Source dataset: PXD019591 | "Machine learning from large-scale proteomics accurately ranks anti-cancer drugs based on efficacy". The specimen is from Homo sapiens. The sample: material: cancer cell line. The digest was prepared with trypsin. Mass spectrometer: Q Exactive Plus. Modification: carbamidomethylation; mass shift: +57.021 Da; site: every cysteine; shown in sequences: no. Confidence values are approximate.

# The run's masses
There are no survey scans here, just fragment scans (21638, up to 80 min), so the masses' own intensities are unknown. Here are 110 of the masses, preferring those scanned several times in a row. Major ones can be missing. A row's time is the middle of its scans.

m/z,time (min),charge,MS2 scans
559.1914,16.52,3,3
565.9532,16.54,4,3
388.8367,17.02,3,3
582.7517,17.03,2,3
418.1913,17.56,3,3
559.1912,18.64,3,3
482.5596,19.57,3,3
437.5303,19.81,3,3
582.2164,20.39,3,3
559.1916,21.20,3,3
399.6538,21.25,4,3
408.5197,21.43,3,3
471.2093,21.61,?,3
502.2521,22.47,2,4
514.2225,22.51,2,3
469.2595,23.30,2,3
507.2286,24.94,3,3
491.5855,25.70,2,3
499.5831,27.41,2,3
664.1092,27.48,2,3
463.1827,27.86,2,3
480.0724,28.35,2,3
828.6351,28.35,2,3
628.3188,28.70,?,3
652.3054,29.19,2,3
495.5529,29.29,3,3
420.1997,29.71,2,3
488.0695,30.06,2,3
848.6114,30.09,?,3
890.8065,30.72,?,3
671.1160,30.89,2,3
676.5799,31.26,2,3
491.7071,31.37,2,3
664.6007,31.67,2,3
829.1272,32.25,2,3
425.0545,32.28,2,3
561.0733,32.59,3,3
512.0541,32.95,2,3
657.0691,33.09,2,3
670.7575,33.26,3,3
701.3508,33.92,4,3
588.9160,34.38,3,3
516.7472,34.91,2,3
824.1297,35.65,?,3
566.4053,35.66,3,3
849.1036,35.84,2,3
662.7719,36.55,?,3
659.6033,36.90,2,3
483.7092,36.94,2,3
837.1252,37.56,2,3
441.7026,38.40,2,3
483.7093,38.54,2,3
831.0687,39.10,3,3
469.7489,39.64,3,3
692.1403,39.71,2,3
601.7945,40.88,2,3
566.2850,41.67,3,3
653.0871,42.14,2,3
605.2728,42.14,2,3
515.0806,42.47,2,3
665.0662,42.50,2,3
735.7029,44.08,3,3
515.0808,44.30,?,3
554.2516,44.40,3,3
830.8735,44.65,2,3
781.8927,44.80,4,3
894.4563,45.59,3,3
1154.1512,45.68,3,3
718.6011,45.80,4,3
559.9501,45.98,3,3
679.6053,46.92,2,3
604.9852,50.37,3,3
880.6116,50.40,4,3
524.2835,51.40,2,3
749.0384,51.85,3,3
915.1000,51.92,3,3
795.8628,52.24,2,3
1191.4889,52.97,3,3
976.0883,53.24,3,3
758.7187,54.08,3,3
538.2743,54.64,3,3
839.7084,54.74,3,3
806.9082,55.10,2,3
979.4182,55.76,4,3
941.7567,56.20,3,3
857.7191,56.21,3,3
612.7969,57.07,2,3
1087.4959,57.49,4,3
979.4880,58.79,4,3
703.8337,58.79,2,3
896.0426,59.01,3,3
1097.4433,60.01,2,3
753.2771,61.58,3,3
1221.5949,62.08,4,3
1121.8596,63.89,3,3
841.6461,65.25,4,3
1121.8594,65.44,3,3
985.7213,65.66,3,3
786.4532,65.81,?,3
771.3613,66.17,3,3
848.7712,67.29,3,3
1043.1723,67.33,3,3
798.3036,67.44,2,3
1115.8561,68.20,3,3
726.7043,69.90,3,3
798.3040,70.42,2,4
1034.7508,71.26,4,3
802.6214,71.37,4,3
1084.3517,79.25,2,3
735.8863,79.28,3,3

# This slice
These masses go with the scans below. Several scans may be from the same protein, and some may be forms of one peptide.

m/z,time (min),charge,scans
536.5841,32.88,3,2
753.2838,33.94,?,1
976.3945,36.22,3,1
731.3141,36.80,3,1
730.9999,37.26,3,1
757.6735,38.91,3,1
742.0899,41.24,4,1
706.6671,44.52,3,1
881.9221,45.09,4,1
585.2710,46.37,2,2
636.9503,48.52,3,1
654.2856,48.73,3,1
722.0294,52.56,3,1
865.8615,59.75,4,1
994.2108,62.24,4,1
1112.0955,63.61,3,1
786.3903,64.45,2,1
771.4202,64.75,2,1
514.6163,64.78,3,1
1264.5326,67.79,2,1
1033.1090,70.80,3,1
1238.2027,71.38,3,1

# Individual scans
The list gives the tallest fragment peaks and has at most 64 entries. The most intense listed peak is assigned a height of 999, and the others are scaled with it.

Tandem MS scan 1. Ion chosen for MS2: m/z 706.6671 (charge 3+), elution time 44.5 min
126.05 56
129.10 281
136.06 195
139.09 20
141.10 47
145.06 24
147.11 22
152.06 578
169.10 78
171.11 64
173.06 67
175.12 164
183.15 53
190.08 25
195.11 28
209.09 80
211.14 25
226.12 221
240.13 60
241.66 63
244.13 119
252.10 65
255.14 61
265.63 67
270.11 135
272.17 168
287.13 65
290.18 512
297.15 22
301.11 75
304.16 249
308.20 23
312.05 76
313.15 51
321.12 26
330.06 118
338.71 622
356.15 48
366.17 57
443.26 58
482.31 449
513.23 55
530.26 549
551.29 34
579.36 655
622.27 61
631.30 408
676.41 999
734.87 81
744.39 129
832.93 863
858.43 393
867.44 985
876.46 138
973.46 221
Peak identities: no ion series assigned
Putative peptide: no confident match

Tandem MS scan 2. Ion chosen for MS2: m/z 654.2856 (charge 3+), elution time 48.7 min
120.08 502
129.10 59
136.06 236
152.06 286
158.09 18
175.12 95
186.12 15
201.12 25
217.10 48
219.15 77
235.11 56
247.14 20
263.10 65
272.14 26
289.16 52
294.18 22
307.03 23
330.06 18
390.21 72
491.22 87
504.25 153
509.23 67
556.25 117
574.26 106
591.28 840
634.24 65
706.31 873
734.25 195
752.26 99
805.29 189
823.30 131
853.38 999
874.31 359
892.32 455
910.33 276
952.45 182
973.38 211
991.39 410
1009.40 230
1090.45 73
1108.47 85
Peak identities: 175.12 [y1 +R], 289.16 [y2 +N], 390.21 [y3 +T], 504.25 [y4 +N], 591.28 [y5 +S], 706.31 [y6 +D], 853.38 [y7 +F], 952.45 [y8 +V], 509.23 [b4], 752.26 [b5 +Y(ph)], 823.30 [b6 +A], 910.33 [b7 +S], 1009.40 [b8 +V], 1108.47 [b9 +V], 158.09 [y1-NH3], 272.14 [y2-NH3], 574.26 [y5-NH3], 491.22 [b4-H2O], 734.25 [b5-H2O], 805.29 [b6-H2O], 892.32 [b7-H2O], 991.39 [b8-H2O], 1090.45 [b9-H2O], 219.15 [internal-VF-CO], 235.11 [internal-FD-CO], 247.14 [internal-VF], 263.10 [internal-FD], 120.08 [Imm-F]
Putative peptide: EELHY(ph)ASVVFDSNTNR (prob. 0.99)

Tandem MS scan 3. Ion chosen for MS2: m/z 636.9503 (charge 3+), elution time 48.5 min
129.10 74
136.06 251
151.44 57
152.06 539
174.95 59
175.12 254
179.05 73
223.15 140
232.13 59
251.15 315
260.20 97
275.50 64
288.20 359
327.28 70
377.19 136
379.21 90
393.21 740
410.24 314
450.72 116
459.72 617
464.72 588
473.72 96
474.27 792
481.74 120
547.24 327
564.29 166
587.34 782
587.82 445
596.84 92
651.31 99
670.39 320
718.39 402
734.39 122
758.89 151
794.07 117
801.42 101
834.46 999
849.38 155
Peak identities: 175.12 [y1 +R], 288.20 [y2 +L], 474.27 [y4 +GE], 587.34 [y5 +I], 718.39 [y6 +M], 481.74 [y8++ +PM(ox)], 251.15 [b2 +HL], 379.21 [b3 +Q], 564.29 [b5 +QG], 651.31 [b6 +S], 801.42 [y7-CH4SO], 849.38 [b8-H3PO4], 473.72 [b9-H3PO4++], 547.24 [b10-H3PO4++], 223.15 [a2]
Putative peptide: HLQQGSES(ph)PM(ox)MIGELR (prob. 0.80); or HLQQGS(ph)ESPM(ox)MIGELR (prob. 0.10); or HLQQGSES(ph)PMM(ox)IGELR (prob. 0.05)

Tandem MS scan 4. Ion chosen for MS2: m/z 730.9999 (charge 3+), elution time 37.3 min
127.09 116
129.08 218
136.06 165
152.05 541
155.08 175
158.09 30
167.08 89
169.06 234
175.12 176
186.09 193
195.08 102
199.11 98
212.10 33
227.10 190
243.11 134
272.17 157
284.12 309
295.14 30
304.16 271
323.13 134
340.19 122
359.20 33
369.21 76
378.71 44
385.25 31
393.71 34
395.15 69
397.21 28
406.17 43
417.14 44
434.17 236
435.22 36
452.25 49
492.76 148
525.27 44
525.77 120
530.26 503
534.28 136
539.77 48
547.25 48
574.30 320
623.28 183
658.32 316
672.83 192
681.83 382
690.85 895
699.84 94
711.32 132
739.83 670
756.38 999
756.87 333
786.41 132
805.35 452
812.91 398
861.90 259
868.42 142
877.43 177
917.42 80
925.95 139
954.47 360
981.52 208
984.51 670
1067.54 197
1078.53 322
Peak identities: 175.12 [y1 +R], 304.16 [y2 +E], 530.26 [y4 +PE], 658.32 [y5 +Q], 786.41 [y6 +K], 393.71 [y6++], 984.51 [y8 +PT], 492.76 [y8++], 711.32 [y12++], 739.83 [y13++ +G], 805.35 [y14++ +M], 861.90 [y15++ +L], 186.09 [b2 +GQ], 435.22 [y7-H2O++], 1067.54 [y9-H3PO4], 534.28 [y9-H3PO4++], 690.85 [y13-H3PO4++], 812.91 [y15-H3PO4++], 877.43 [y16-H3PO4++], 917.42 [y16-H2O++], 925.95 [y17-H3PO4++], 954.47 [y18-H3PO4++], 169.06 [b2-NH3], 323.13 [b4-NH3], 158.09 [a2], 127.09 [internal-GP-CO], 155.08 [internal-GP], 199.11 [internal-PT], 227.10 [internal-PE], 284.12 [internal-GPE], 340.19 [internal-PEL], 397.21 [internal-GPEL]
Putative peptide: GQGPELMGGAQT(ph)PTKQPEER (prob. 0.99)

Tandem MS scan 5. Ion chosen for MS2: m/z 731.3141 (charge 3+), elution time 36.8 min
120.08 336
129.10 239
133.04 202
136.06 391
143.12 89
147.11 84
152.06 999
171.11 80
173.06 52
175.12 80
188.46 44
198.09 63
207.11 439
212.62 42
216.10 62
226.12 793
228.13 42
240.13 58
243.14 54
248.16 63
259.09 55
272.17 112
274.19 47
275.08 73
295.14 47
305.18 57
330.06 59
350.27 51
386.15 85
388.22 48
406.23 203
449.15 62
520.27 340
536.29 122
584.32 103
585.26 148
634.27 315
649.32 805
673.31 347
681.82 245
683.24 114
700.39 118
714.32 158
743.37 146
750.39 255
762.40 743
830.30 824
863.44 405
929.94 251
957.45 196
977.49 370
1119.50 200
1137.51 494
Peak identities: 147.11 [y1 +K], 248.16 [y2 +T], 305.18 [y3 +G], 406.23 [y4 +T], 520.27 [y5 +N], 649.32 [y6 +E], 762.40 [y7 +I], 863.44 [y8 +T], 977.49 [y9 +N], 1137.51 [y10 +C], 681.82 [y12++ +PQ], 683.24 [b6], 830.30 [b7 +F], 129.10 [y1-H2O], 388.22 [y4-H2O], 1119.50 [y10-H2O], 673.31 [y12-NH3++], 585.26 [b6-H3PO4], 957.45 [b9-H3PO4], 198.09 [internal-SQ-H2O], 216.10 [internal-SQ], 226.12 [internal-PQ], 275.08 [internal-CN], 386.15 [internal-PQC], 120.08 [Imm-F], 133.04 [Imm-C(cam)]
Putative peptide: KS(ph)GSQDFPQCNTIENTGTK (prob. 0.55); or KSGS(ph)QDFPQCNTIENTGTK (prob. 0.45)

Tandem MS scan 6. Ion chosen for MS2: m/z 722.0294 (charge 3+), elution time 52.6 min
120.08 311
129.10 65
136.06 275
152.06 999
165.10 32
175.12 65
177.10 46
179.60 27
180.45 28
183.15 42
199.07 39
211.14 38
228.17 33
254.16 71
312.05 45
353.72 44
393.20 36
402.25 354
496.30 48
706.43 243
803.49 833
Peak identities: 175.12 [y1 +R], 496.30 [y4 +LAH], 706.43 [y6 +PL], 353.72 [y6++], 803.49 [y7 +P], 402.25 [y7++], 254.16 [b2 +RP], 183.15 [internal-PL-CO], 211.14 [internal-PL], 120.08 [Imm-F]
Putative peptide: RPVTSSSFS(ph)GFQPPLLAHR (prob. 0.20); or RPVTSSS(ph)FSGFQPPLLAHR (prob. 0.20); or RPVTSS(ph)SFSGFQPPLLAHR (prob. 0.20); or RPVTS(ph)SSFSGFQPPLLAHR (prob. 0.20)

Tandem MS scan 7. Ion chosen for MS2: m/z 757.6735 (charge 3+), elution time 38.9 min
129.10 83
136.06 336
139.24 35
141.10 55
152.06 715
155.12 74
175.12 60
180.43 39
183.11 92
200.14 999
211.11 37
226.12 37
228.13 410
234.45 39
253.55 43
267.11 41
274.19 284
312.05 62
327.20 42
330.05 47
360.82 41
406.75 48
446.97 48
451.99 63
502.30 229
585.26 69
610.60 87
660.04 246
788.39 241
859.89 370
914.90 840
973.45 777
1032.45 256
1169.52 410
Peak identities: 175.12 [y1 +R], 274.19 [y2 +V], 502.30 [y4 +VE], 788.39 [y7 +NGD], 1032.45 [y9 +ED], 1169.52 [y10 +H], 585.26 [y10++], 228.13 [b2 +NI], 327.20 [b3 +V], 859.89 [y15-H3PO4++], 973.45 [y17-H3PO4++], 211.11 [b2-NH3], 200.14 [a2], 267.11 [internal-EH]
Putative peptide: NIVQS(ph)TEHLHEDNGDVEVR (prob. 0.50); or NIVQST(ph)EHLHEDNGDVEVR (prob. 0.50)

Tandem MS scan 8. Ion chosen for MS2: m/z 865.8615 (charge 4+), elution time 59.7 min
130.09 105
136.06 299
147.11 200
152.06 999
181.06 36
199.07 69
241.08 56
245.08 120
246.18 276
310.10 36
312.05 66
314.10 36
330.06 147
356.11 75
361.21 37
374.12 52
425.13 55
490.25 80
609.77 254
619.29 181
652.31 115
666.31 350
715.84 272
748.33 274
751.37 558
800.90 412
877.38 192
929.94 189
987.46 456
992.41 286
Peak identities: 147.11 [y1 +K], 246.18 [y2 +V], 361.21 [y3 +D], 490.25 [y4 +E], 619.29 [y5 +E], 748.33 [y6 +E], 877.38 [y7 +E], 992.41 [y8 +D], 130.09 [y1-NH3], 356.11 [internal-EED-H2O], 374.12 [internal-EED]
Putative peptide: CGSGPVHIS(ph)GQHLVAVEEDAESEDEEEEDVK (prob. 0.35); or CGSGPVHISGQHLVAVEEDAES(ph)EDEEEEDVK (prob. 0.30); or CGS(ph)GPVHISGQHLVAVEEDAESEDEEEEDVK (prob. 0.25)

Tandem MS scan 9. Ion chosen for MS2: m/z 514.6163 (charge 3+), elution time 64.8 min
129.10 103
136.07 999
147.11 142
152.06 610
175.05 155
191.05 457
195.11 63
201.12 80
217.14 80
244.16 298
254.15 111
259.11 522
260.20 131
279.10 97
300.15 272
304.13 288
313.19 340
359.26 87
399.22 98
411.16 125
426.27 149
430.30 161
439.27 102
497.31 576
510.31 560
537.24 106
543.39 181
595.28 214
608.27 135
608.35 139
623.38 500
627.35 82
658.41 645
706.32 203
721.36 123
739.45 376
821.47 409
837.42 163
Peak identities: 147.11 [y1 +K], 260.20 [y2 +L], 359.26 [y3 +V], 430.30 [y4 +A], 543.39 [y5 +L], 658.41 [y6 +D], 821.47 [y7 +Y], 537.24 [b5], 721.36 [b7 +AL], 129.10 [y1-H2O], 439.27 [b5-H3PO4], 510.31 [b6-H3PO4], 623.38 [b7-H3PO4], 279.10 [internal-YD], 300.15 [internal-DLA], 399.22 [internal-DLAV], 136.07 [Imm-Y]
Putative peptide: KGS(ph)LAALYDLAVLK (prob. 0.99)

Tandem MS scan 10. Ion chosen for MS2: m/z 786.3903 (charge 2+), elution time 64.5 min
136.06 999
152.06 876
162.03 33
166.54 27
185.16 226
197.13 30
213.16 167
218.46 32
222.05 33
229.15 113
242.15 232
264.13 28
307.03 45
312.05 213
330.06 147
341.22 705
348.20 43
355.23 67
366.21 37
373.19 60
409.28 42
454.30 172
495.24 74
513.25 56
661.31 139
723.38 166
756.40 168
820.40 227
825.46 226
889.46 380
Peak identities: 229.15 [y2 +PL], 366.21 [y3 +H], 513.25 [y4 +M(ox)], 723.38 [y6 +PI], 213.16 [b2 +VI], 341.22 [b3 +Q], 454.30 [b4 +L], 348.20 [y3-H2O], 495.24 [y4-H2O], 889.46 [y8-H3PO4], 185.16 [a2], 355.23 [internal-IQL], 373.19 [internal-QLM]
Putative peptide: VIQLMPS(ph)PIM(ox)HPL (prob. 0.99)

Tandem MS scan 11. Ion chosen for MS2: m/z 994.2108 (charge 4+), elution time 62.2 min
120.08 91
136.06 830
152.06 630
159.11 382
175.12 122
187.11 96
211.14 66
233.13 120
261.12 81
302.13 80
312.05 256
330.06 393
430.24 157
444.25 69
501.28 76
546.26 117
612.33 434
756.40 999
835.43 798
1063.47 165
Peak identities: 175.12 [y1 +R], 430.24 [y4 +PAS], 501.28 [y5 +A], 756.40 [y8 +PGT], 261.12 [b2 +YP], 546.26 [b5 +LGD], 233.13 [a2], 120.08 [Imm-F]
Putative peptide: YPLGDGCSTLLADVLQTHNAAFQEHGAPSS(ph)PGTAPASR (prob. 0.45); or YPLGDGCSTLLADVLQTHNAAFQEHGAPS(ph)SPGTAPASR (prob. 0.05)

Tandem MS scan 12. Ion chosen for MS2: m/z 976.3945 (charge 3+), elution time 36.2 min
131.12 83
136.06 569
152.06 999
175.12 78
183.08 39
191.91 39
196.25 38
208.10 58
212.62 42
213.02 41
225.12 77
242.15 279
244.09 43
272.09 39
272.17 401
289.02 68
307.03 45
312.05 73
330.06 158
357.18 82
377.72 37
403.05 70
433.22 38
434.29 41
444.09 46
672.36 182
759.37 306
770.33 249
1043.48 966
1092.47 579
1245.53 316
Peak identities: 175.12 [y1 +R], 272.17 [y2 +P], 770.33 [y6], 242.15 [b2 +LQ], 357.18 [b3 +D], 672.36 [y6-H3PO4], 1092.47 [y20-H3PO4++], 225.12 [b2-NH3]
Putative peptide: LQDSSDPDTGSEEEGSSRLS(ph)PPHS(ph)PR (prob. 0.25); or LQDSSDPDTGS(ph)EEEGSSRLSPPHS(ph)PR (prob. 0.15); or LQDSSDPDT(ph)GSEEEGSSRLSPPHS(ph)PR (prob. 0.10)

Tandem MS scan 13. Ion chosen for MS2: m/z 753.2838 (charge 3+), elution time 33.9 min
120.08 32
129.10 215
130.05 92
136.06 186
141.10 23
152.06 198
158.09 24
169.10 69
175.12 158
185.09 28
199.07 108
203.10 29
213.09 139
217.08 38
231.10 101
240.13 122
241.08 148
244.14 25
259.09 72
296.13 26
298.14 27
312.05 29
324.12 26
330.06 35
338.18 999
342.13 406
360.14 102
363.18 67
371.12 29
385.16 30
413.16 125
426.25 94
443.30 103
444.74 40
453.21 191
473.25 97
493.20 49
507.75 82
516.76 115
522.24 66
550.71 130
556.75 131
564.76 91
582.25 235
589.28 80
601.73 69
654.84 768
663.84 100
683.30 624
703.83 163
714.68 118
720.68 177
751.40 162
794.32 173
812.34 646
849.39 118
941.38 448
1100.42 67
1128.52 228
Peak identities: 175.12 [y1 +R], 338.18 [y2 +Y], 453.21 [y3 +D], 582.25 [y4 +E], 683.30 [y5 +T], 812.34 [y6 +E], 941.38 [y7 +E], 158.09 [y1-NH3], 240.13 [b2-NH3], 120.08 [b2-H2O++], 199.07 [internal-DT-H2O], 203.10 [internal-TE-CO], 213.09 [internal-TE-H2O], 217.08 [internal-DT], 231.10 [internal-TE], 241.08 [internal-EE-H2O], 259.09 [internal-EE], 342.13 [internal-TEE-H2O], 360.14 [internal-TEE]
Putative peptide: QKFNDS(ph)EGDDTEETEDYR (prob. 0.80); or QKFNDSEGDDT(ph)EETEDYR (prob. 0.05)

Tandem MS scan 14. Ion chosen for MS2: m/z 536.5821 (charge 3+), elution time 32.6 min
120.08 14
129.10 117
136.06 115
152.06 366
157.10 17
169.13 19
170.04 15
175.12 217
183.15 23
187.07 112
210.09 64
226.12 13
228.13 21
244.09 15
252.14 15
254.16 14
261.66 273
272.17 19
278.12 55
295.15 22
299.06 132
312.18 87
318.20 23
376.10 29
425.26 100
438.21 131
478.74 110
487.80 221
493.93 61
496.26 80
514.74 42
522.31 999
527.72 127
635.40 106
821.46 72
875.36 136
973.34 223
Peak identities: 175.12 [y1 +R], 312.18 [y2 +H], 425.26 [y3 +L], 522.31 [y4 +P], 261.66 [y4++], 635.40 [y5 +I], 318.20 [y5++], 821.46 [y7 +GE], 376.10 [b3 +AHS(ph)], 973.34 [b9], 295.15 [y2-NH3], 278.12 [b3-H3PO4], 875.36 [b9-H3PO4], 187.07 [internal-GE], 226.12 [internal-PQ], 244.09 [internal-GEG]
Putative peptide: AHS(ph)PQGEGEIPLHR (prob. 0.99)

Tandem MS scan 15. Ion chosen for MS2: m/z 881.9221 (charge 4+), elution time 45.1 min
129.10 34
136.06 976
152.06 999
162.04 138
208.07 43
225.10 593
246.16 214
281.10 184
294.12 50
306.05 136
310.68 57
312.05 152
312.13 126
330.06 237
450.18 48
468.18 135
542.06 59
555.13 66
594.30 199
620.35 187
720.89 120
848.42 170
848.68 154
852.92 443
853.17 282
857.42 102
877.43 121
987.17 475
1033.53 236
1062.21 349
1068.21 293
Peak identities: 246.16 [y2 +AR], 720.89 [y13++], 987.17 [y26+++], 225.10 [b2 +SH], 312.13 [b3 +S], 294.12 [b3-H2O], 468.18 [b5-H3PO4], 857.42 [prec-H3PO4++++], 877.43 [prec-H2O++++]
Putative peptide: SHSSS(ph)PQSVLWNRPQPSEDRLPSQQGLAEAR (prob. 0.35); or SHSS(ph)SPQSVLWNRPQPSEDRLPSQQGLAEAR (prob. 0.10); or SHSSSPQS(ph)VLWNRPQPSEDRLPSQQGLAEAR (prob. 0.05)

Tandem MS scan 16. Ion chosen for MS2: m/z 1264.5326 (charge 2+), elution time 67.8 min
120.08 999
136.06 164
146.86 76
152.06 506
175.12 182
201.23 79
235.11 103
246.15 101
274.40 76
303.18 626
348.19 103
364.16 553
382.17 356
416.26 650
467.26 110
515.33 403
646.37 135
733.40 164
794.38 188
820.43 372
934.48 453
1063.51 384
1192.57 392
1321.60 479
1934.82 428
Peak identities: 175.12 [y1 +R], 246.15 [y2 +A], 303.18 [y3 +G], 416.26 [y4 +L], 515.33 [y5 +V], 646.37 [y6 +M], 733.40 [y7 +S], 820.43 [y8 +S], 934.48 [y9 +N], 1063.51 [y10 +E], 1192.57 [y11 +E], 1321.60 [y12 +E], 235.11 [b2 +FS], 382.17 [b3 +F], 364.16 [b3-H2O], 348.19 [internal-SFL], 120.08 [Imm-F]
Putative peptide: FSFLAS(ph)DTEEEEENSSMVLGAR (prob. 0.55); or FSFLASDT(ph)EEEEENSSMVLGAR (prob. 0.40)

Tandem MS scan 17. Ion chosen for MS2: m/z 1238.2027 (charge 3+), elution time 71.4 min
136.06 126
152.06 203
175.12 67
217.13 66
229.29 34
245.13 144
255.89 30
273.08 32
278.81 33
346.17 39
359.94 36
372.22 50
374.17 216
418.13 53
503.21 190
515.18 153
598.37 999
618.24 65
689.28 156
Peak identities: 175.12 [y1 +R], 598.37 [y5], 418.13 [b3 +(ac)-MED], 515.18 [b4 +P], 217.13 [internal-PF-CO], 245.13 [internal-PF], 374.17 [internal-PFE], 689.28 [internal-PFEEAD]
Putative peptide: (ac)-MEDPFEEADQPTTEPGMVLDSVEAGDTT(ph)PPTKR (prob. 0.30); or (ac)-MEDPFEEADQPTTEPGMVLDS(ph)VEAGDTTPPTKR (prob. 0.15); or (ac)-MEDPFEEADQPTTEPGMVLDSVEAGDT(ph)TPPTKR (prob. 0.05)

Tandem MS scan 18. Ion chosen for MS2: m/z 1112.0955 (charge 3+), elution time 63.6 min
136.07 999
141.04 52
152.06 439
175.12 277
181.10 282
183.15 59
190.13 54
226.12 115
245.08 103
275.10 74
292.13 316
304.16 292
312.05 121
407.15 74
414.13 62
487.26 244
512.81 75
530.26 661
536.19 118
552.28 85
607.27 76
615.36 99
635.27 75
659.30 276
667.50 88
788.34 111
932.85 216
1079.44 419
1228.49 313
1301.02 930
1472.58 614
Peak identities: no ion series assigned
Putative peptide: no confident match

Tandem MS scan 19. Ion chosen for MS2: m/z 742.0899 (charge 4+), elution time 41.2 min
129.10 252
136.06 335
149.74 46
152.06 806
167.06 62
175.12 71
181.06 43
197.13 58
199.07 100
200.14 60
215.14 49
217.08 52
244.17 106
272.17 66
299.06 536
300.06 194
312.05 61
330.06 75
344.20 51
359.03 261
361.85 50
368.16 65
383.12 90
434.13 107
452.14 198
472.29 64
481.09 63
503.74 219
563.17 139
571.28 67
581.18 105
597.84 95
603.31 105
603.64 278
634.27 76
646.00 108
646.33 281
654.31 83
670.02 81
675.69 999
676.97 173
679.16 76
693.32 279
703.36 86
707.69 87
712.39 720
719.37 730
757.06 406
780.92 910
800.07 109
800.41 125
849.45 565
Peak identities: 175.12 [y1 +R], 272.17 [y2 +P], 597.84 [y13++], 712.39 [y16++ +AAS], 780.92 [y17++ +H], 849.45 [y18++ +H], 675.69 [y21+++ +AQQ], 719.37 [y22+++ +M], 757.06 [y23+++ +L], 800.07 [y24+++ +E], 199.07 [b2 +(pyro)-QS], 481.09 [b4 +S(ph)D], 181.06 [b2-H2O], 383.12 [b4-H3PO4], 679.16 [b6-H2O], 217.08 [internal-SE]
Putative peptide: (pyro)-QSS(ph)DSELMAQQHHAASAGLASAAGPARPR (prob. 0.60); or (pyro)-QSSDS(ph)ELMAQQHHAASAGLASAAGPARPR (prob. 0.15); or (pyro)-QS(ph)SDSELMAQQHHAASAGLASAAGPARPR (prob. 0.10)

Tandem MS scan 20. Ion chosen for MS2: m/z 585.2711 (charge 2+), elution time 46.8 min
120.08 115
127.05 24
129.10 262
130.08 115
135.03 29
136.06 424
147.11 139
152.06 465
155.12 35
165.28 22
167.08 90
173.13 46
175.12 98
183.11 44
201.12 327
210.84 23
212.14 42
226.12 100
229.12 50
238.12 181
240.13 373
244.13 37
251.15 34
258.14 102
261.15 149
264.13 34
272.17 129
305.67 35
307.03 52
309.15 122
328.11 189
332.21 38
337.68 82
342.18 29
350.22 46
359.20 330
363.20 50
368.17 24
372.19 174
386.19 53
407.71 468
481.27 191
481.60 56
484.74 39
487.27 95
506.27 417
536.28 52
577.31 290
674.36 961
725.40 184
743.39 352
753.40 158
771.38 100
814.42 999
Peak identities: 175.12 [y1 +R], 272.17 [y2 +P], 359.20 [y3 +S], 506.27 [y4 +F], 577.31 [y5 +A], 674.36 [y6 +P], 337.68 [y6++], 258.14 [b3 +GSL], 342.18 [y3-NH3], 743.39 [y7-H3PO4], 372.19 [y7-H3PO4++], 814.42 [y8-H3PO4], 407.71 [y8-H3PO4++], 127.05 [b2-H2O], 240.13 [b3-H2O], 536.28 [prec-H3PO4++], 173.13 [internal-SL-CO], 183.11 [internal-SL-H2O], 201.12 [internal-SL], 120.08 [Imm-F]
Putative peptide: GSLAS(ph)PAFSPR (prob. 0.99)

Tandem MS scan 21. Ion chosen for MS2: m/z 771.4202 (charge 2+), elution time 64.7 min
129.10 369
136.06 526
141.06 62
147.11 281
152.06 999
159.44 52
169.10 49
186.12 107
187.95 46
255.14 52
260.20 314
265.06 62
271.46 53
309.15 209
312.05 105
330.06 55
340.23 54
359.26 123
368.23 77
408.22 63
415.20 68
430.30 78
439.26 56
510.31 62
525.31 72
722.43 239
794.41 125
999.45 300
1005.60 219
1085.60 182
The same neutral mass as scan 9, at another charge and at about the same time. Shared peaks include that scan's y1, y2, y3 and y4.
Peak identities: 147.11 [y1 +K], 260.20 [y2 +L], 359.26 [y3 +V], 430.30 [y4 +A], 1005.60 [y9], 186.12 [b2 +KG], 999.45 [b9], 129.10 [y1-H2O], 169.10 [b2-NH3], 255.14 [b3-H3PO4], 439.26 [b5-H3PO4], 1085.60 [b11-H3PO4], 722.43 [prec-H3PO4++]
Putative peptide: KGS(ph)LAALYDLAVLK (prob. 0.99)

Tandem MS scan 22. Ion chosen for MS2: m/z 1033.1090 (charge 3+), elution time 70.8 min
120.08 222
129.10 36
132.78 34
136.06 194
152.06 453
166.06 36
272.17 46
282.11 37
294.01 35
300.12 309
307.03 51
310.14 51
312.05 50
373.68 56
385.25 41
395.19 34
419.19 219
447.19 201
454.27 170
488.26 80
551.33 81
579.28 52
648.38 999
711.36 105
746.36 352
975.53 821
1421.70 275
Peak identities: 272.17 [y2 +PR], 385.25 [y3 +L], 746.36 [y6 +PPS(ph)], 373.68 [y6++], 579.28 [b5], 454.27 [y4-H3PO4], 551.33 [y5-H3PO4], 648.38 [y6-H3PO4], 975.53 [y9-H3PO4], 488.26 [y9-H3PO4++], 1421.70 [y13-H3PO4], 711.36 [y13-H3PO4++], 282.11 [internal-PSD-H2O], 300.12 [internal-PSD], 447.19 [internal-FPSD], 120.08 [Imm-F]
Putative peptide: KTSFDQDS(ph)DVDIFPSDFPTEPPS(ph)LPR (prob. 0.70); or KTS(ph)FDQDSDVDIFPSDFPTEPPS(ph)LPR (prob. 0.10); or KT(ph)SFDQDSDVDIFPSDFPTEPPS(ph)LPR (prob. 0.05)

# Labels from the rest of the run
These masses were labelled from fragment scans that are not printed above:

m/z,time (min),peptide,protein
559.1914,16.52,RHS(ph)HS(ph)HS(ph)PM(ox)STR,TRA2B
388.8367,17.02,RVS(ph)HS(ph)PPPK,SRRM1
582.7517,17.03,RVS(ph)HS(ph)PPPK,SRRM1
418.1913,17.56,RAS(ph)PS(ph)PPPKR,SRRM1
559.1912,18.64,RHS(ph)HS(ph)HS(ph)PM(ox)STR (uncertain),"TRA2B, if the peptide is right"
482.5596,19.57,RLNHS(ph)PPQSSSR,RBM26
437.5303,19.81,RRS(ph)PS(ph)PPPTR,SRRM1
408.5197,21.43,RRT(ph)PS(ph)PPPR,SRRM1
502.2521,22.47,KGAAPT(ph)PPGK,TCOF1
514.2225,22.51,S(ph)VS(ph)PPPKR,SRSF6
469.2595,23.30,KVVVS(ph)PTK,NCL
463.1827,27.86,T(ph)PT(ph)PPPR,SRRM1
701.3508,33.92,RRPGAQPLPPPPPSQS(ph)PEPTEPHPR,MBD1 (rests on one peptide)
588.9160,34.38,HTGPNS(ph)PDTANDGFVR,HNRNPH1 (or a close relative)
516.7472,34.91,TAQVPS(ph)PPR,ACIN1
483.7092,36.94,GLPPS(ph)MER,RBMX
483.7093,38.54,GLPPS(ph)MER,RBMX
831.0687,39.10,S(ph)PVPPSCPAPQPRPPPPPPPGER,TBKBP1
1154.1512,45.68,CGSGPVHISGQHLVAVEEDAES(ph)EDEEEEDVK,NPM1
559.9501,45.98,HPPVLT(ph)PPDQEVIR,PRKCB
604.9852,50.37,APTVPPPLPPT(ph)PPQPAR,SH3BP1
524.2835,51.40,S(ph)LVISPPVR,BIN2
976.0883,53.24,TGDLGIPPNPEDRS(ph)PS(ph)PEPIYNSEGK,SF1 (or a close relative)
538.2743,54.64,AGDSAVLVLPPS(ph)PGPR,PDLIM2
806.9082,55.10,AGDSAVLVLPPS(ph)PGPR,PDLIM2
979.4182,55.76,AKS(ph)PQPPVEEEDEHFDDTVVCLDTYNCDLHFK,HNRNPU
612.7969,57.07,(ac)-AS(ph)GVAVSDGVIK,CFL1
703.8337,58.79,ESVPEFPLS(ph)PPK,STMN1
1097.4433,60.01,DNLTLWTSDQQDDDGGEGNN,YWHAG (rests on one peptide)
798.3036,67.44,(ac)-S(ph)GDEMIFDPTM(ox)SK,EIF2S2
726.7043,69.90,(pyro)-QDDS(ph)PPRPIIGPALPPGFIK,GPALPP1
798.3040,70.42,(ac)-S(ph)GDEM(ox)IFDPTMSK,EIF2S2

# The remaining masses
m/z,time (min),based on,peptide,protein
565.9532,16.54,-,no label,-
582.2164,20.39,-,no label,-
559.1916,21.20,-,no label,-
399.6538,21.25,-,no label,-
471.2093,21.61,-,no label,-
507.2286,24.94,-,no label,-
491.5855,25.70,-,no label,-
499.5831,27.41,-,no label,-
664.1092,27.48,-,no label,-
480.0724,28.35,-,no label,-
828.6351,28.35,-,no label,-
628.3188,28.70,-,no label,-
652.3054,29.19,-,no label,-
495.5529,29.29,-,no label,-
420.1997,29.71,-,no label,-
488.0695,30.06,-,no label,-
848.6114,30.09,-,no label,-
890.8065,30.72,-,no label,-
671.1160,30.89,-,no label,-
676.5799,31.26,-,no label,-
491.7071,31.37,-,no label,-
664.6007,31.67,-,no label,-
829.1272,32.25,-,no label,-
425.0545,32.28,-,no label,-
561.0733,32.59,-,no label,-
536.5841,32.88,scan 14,AHS(ph)PQGEGEIPLHR,SHANK3
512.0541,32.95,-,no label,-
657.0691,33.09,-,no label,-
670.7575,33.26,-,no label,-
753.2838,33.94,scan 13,QKFNDS(ph)EGDDTEETEDYR (site uncertain),BCLAF1
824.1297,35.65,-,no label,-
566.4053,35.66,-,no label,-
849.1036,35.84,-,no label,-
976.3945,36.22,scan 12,LQDSSDPDTGSEEEGSSRLS(ph)PPHS(ph)PR (only a guess),"ARHGEF2, if the peptide is right"
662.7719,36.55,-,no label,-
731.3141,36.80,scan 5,KS(ph)GSQDFPQCNTIENTGTK (site uncertain),ITPRID2
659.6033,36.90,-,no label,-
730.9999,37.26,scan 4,GQGPELMGGAQT(ph)PTKQPEER,APOBR
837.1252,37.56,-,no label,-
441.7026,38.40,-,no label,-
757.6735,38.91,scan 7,NIVQS(ph)TEHLHEDNGDVEVR (site uncertain),ATAD2
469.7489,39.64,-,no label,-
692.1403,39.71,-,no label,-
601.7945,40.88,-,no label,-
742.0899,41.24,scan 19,(pyro)-QSS(ph)DSELMAQQHHAASAGLASAAGPARPR (site uncertain),SHANK3
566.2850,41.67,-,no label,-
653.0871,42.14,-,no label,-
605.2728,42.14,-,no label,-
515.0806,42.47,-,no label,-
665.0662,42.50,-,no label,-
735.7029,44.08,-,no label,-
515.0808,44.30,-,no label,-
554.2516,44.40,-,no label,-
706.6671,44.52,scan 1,no label,-
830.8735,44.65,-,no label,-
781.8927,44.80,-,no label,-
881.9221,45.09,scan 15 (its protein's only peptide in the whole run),SHSSS(ph)PQSVLWNRPQPSEDRLPSQQGLAEAR (only a guess),"MTMR14, if the peptide is right (rests on one peptide)"
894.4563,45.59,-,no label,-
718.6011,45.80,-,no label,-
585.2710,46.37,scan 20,GSLAS(ph)PAFSPR,SHANK3
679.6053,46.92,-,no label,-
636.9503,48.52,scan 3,HLQQGSES(ph)PM(ox)MIGELR (site uncertain),USP24
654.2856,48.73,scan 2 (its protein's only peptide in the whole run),EELHY(ph)ASVVFDSNTNR,CD300A (rests on one peptide)
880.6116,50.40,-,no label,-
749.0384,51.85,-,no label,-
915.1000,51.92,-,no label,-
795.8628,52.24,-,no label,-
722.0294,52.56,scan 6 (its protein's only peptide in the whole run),RPVTSSSFS(ph)GFQPPLLAHR (only a guess),"DEF6, if the peptide is right (rests on one peptide)"
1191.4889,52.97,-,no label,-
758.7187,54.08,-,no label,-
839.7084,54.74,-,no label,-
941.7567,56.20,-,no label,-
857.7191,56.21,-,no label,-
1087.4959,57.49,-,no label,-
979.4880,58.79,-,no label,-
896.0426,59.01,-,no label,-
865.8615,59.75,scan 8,CGSGPVHIS(ph)GQHLVAVEEDAESEDEEEEDVK (site uncertain),NPM1
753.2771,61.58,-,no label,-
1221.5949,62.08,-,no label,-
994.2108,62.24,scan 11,YPLGDGCSTLLADVLQTHNAAFQEHGAPSS(ph)PGTAPASR (only a guess),"PITPNM2, if the peptide is right"
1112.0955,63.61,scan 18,no label,-
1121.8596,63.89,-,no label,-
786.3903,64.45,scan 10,VIQLMPS(ph)PIM(ox)HPL,ETV6
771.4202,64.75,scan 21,KGS(ph)LAALYDLAVLK,NFRKB
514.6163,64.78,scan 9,KGS(ph)LAALYDLAVLK,NFRKB
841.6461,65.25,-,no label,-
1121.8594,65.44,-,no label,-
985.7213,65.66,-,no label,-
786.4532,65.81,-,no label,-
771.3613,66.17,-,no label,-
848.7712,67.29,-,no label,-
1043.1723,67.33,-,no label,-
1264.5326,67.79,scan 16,FSFLAS(ph)DTEEEEENSSMVLGAR (site uncertain),SETD1A
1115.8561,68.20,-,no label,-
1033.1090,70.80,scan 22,KTSFDQDS(ph)DVDIFPSDFPTEPPS(ph)LPR (site uncertain),TOP2B
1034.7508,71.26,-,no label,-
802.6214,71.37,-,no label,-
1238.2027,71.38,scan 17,(ac)-MEDPFEEADQPTTEPGMVLDSVEAGDTT(ph)PPTKR (only a guess),"PHACTR4, if the peptide is right"
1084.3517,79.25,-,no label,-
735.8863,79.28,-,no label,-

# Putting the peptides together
- Scans 14, 19 and 20: 3 peptides of SH3 and multiple ankyrin repeat domains protein 3 (SHANK3, Q9BYB0). These scans cover residues 556-569, 1229-1239 and 1511-1539 of its 1806 residues.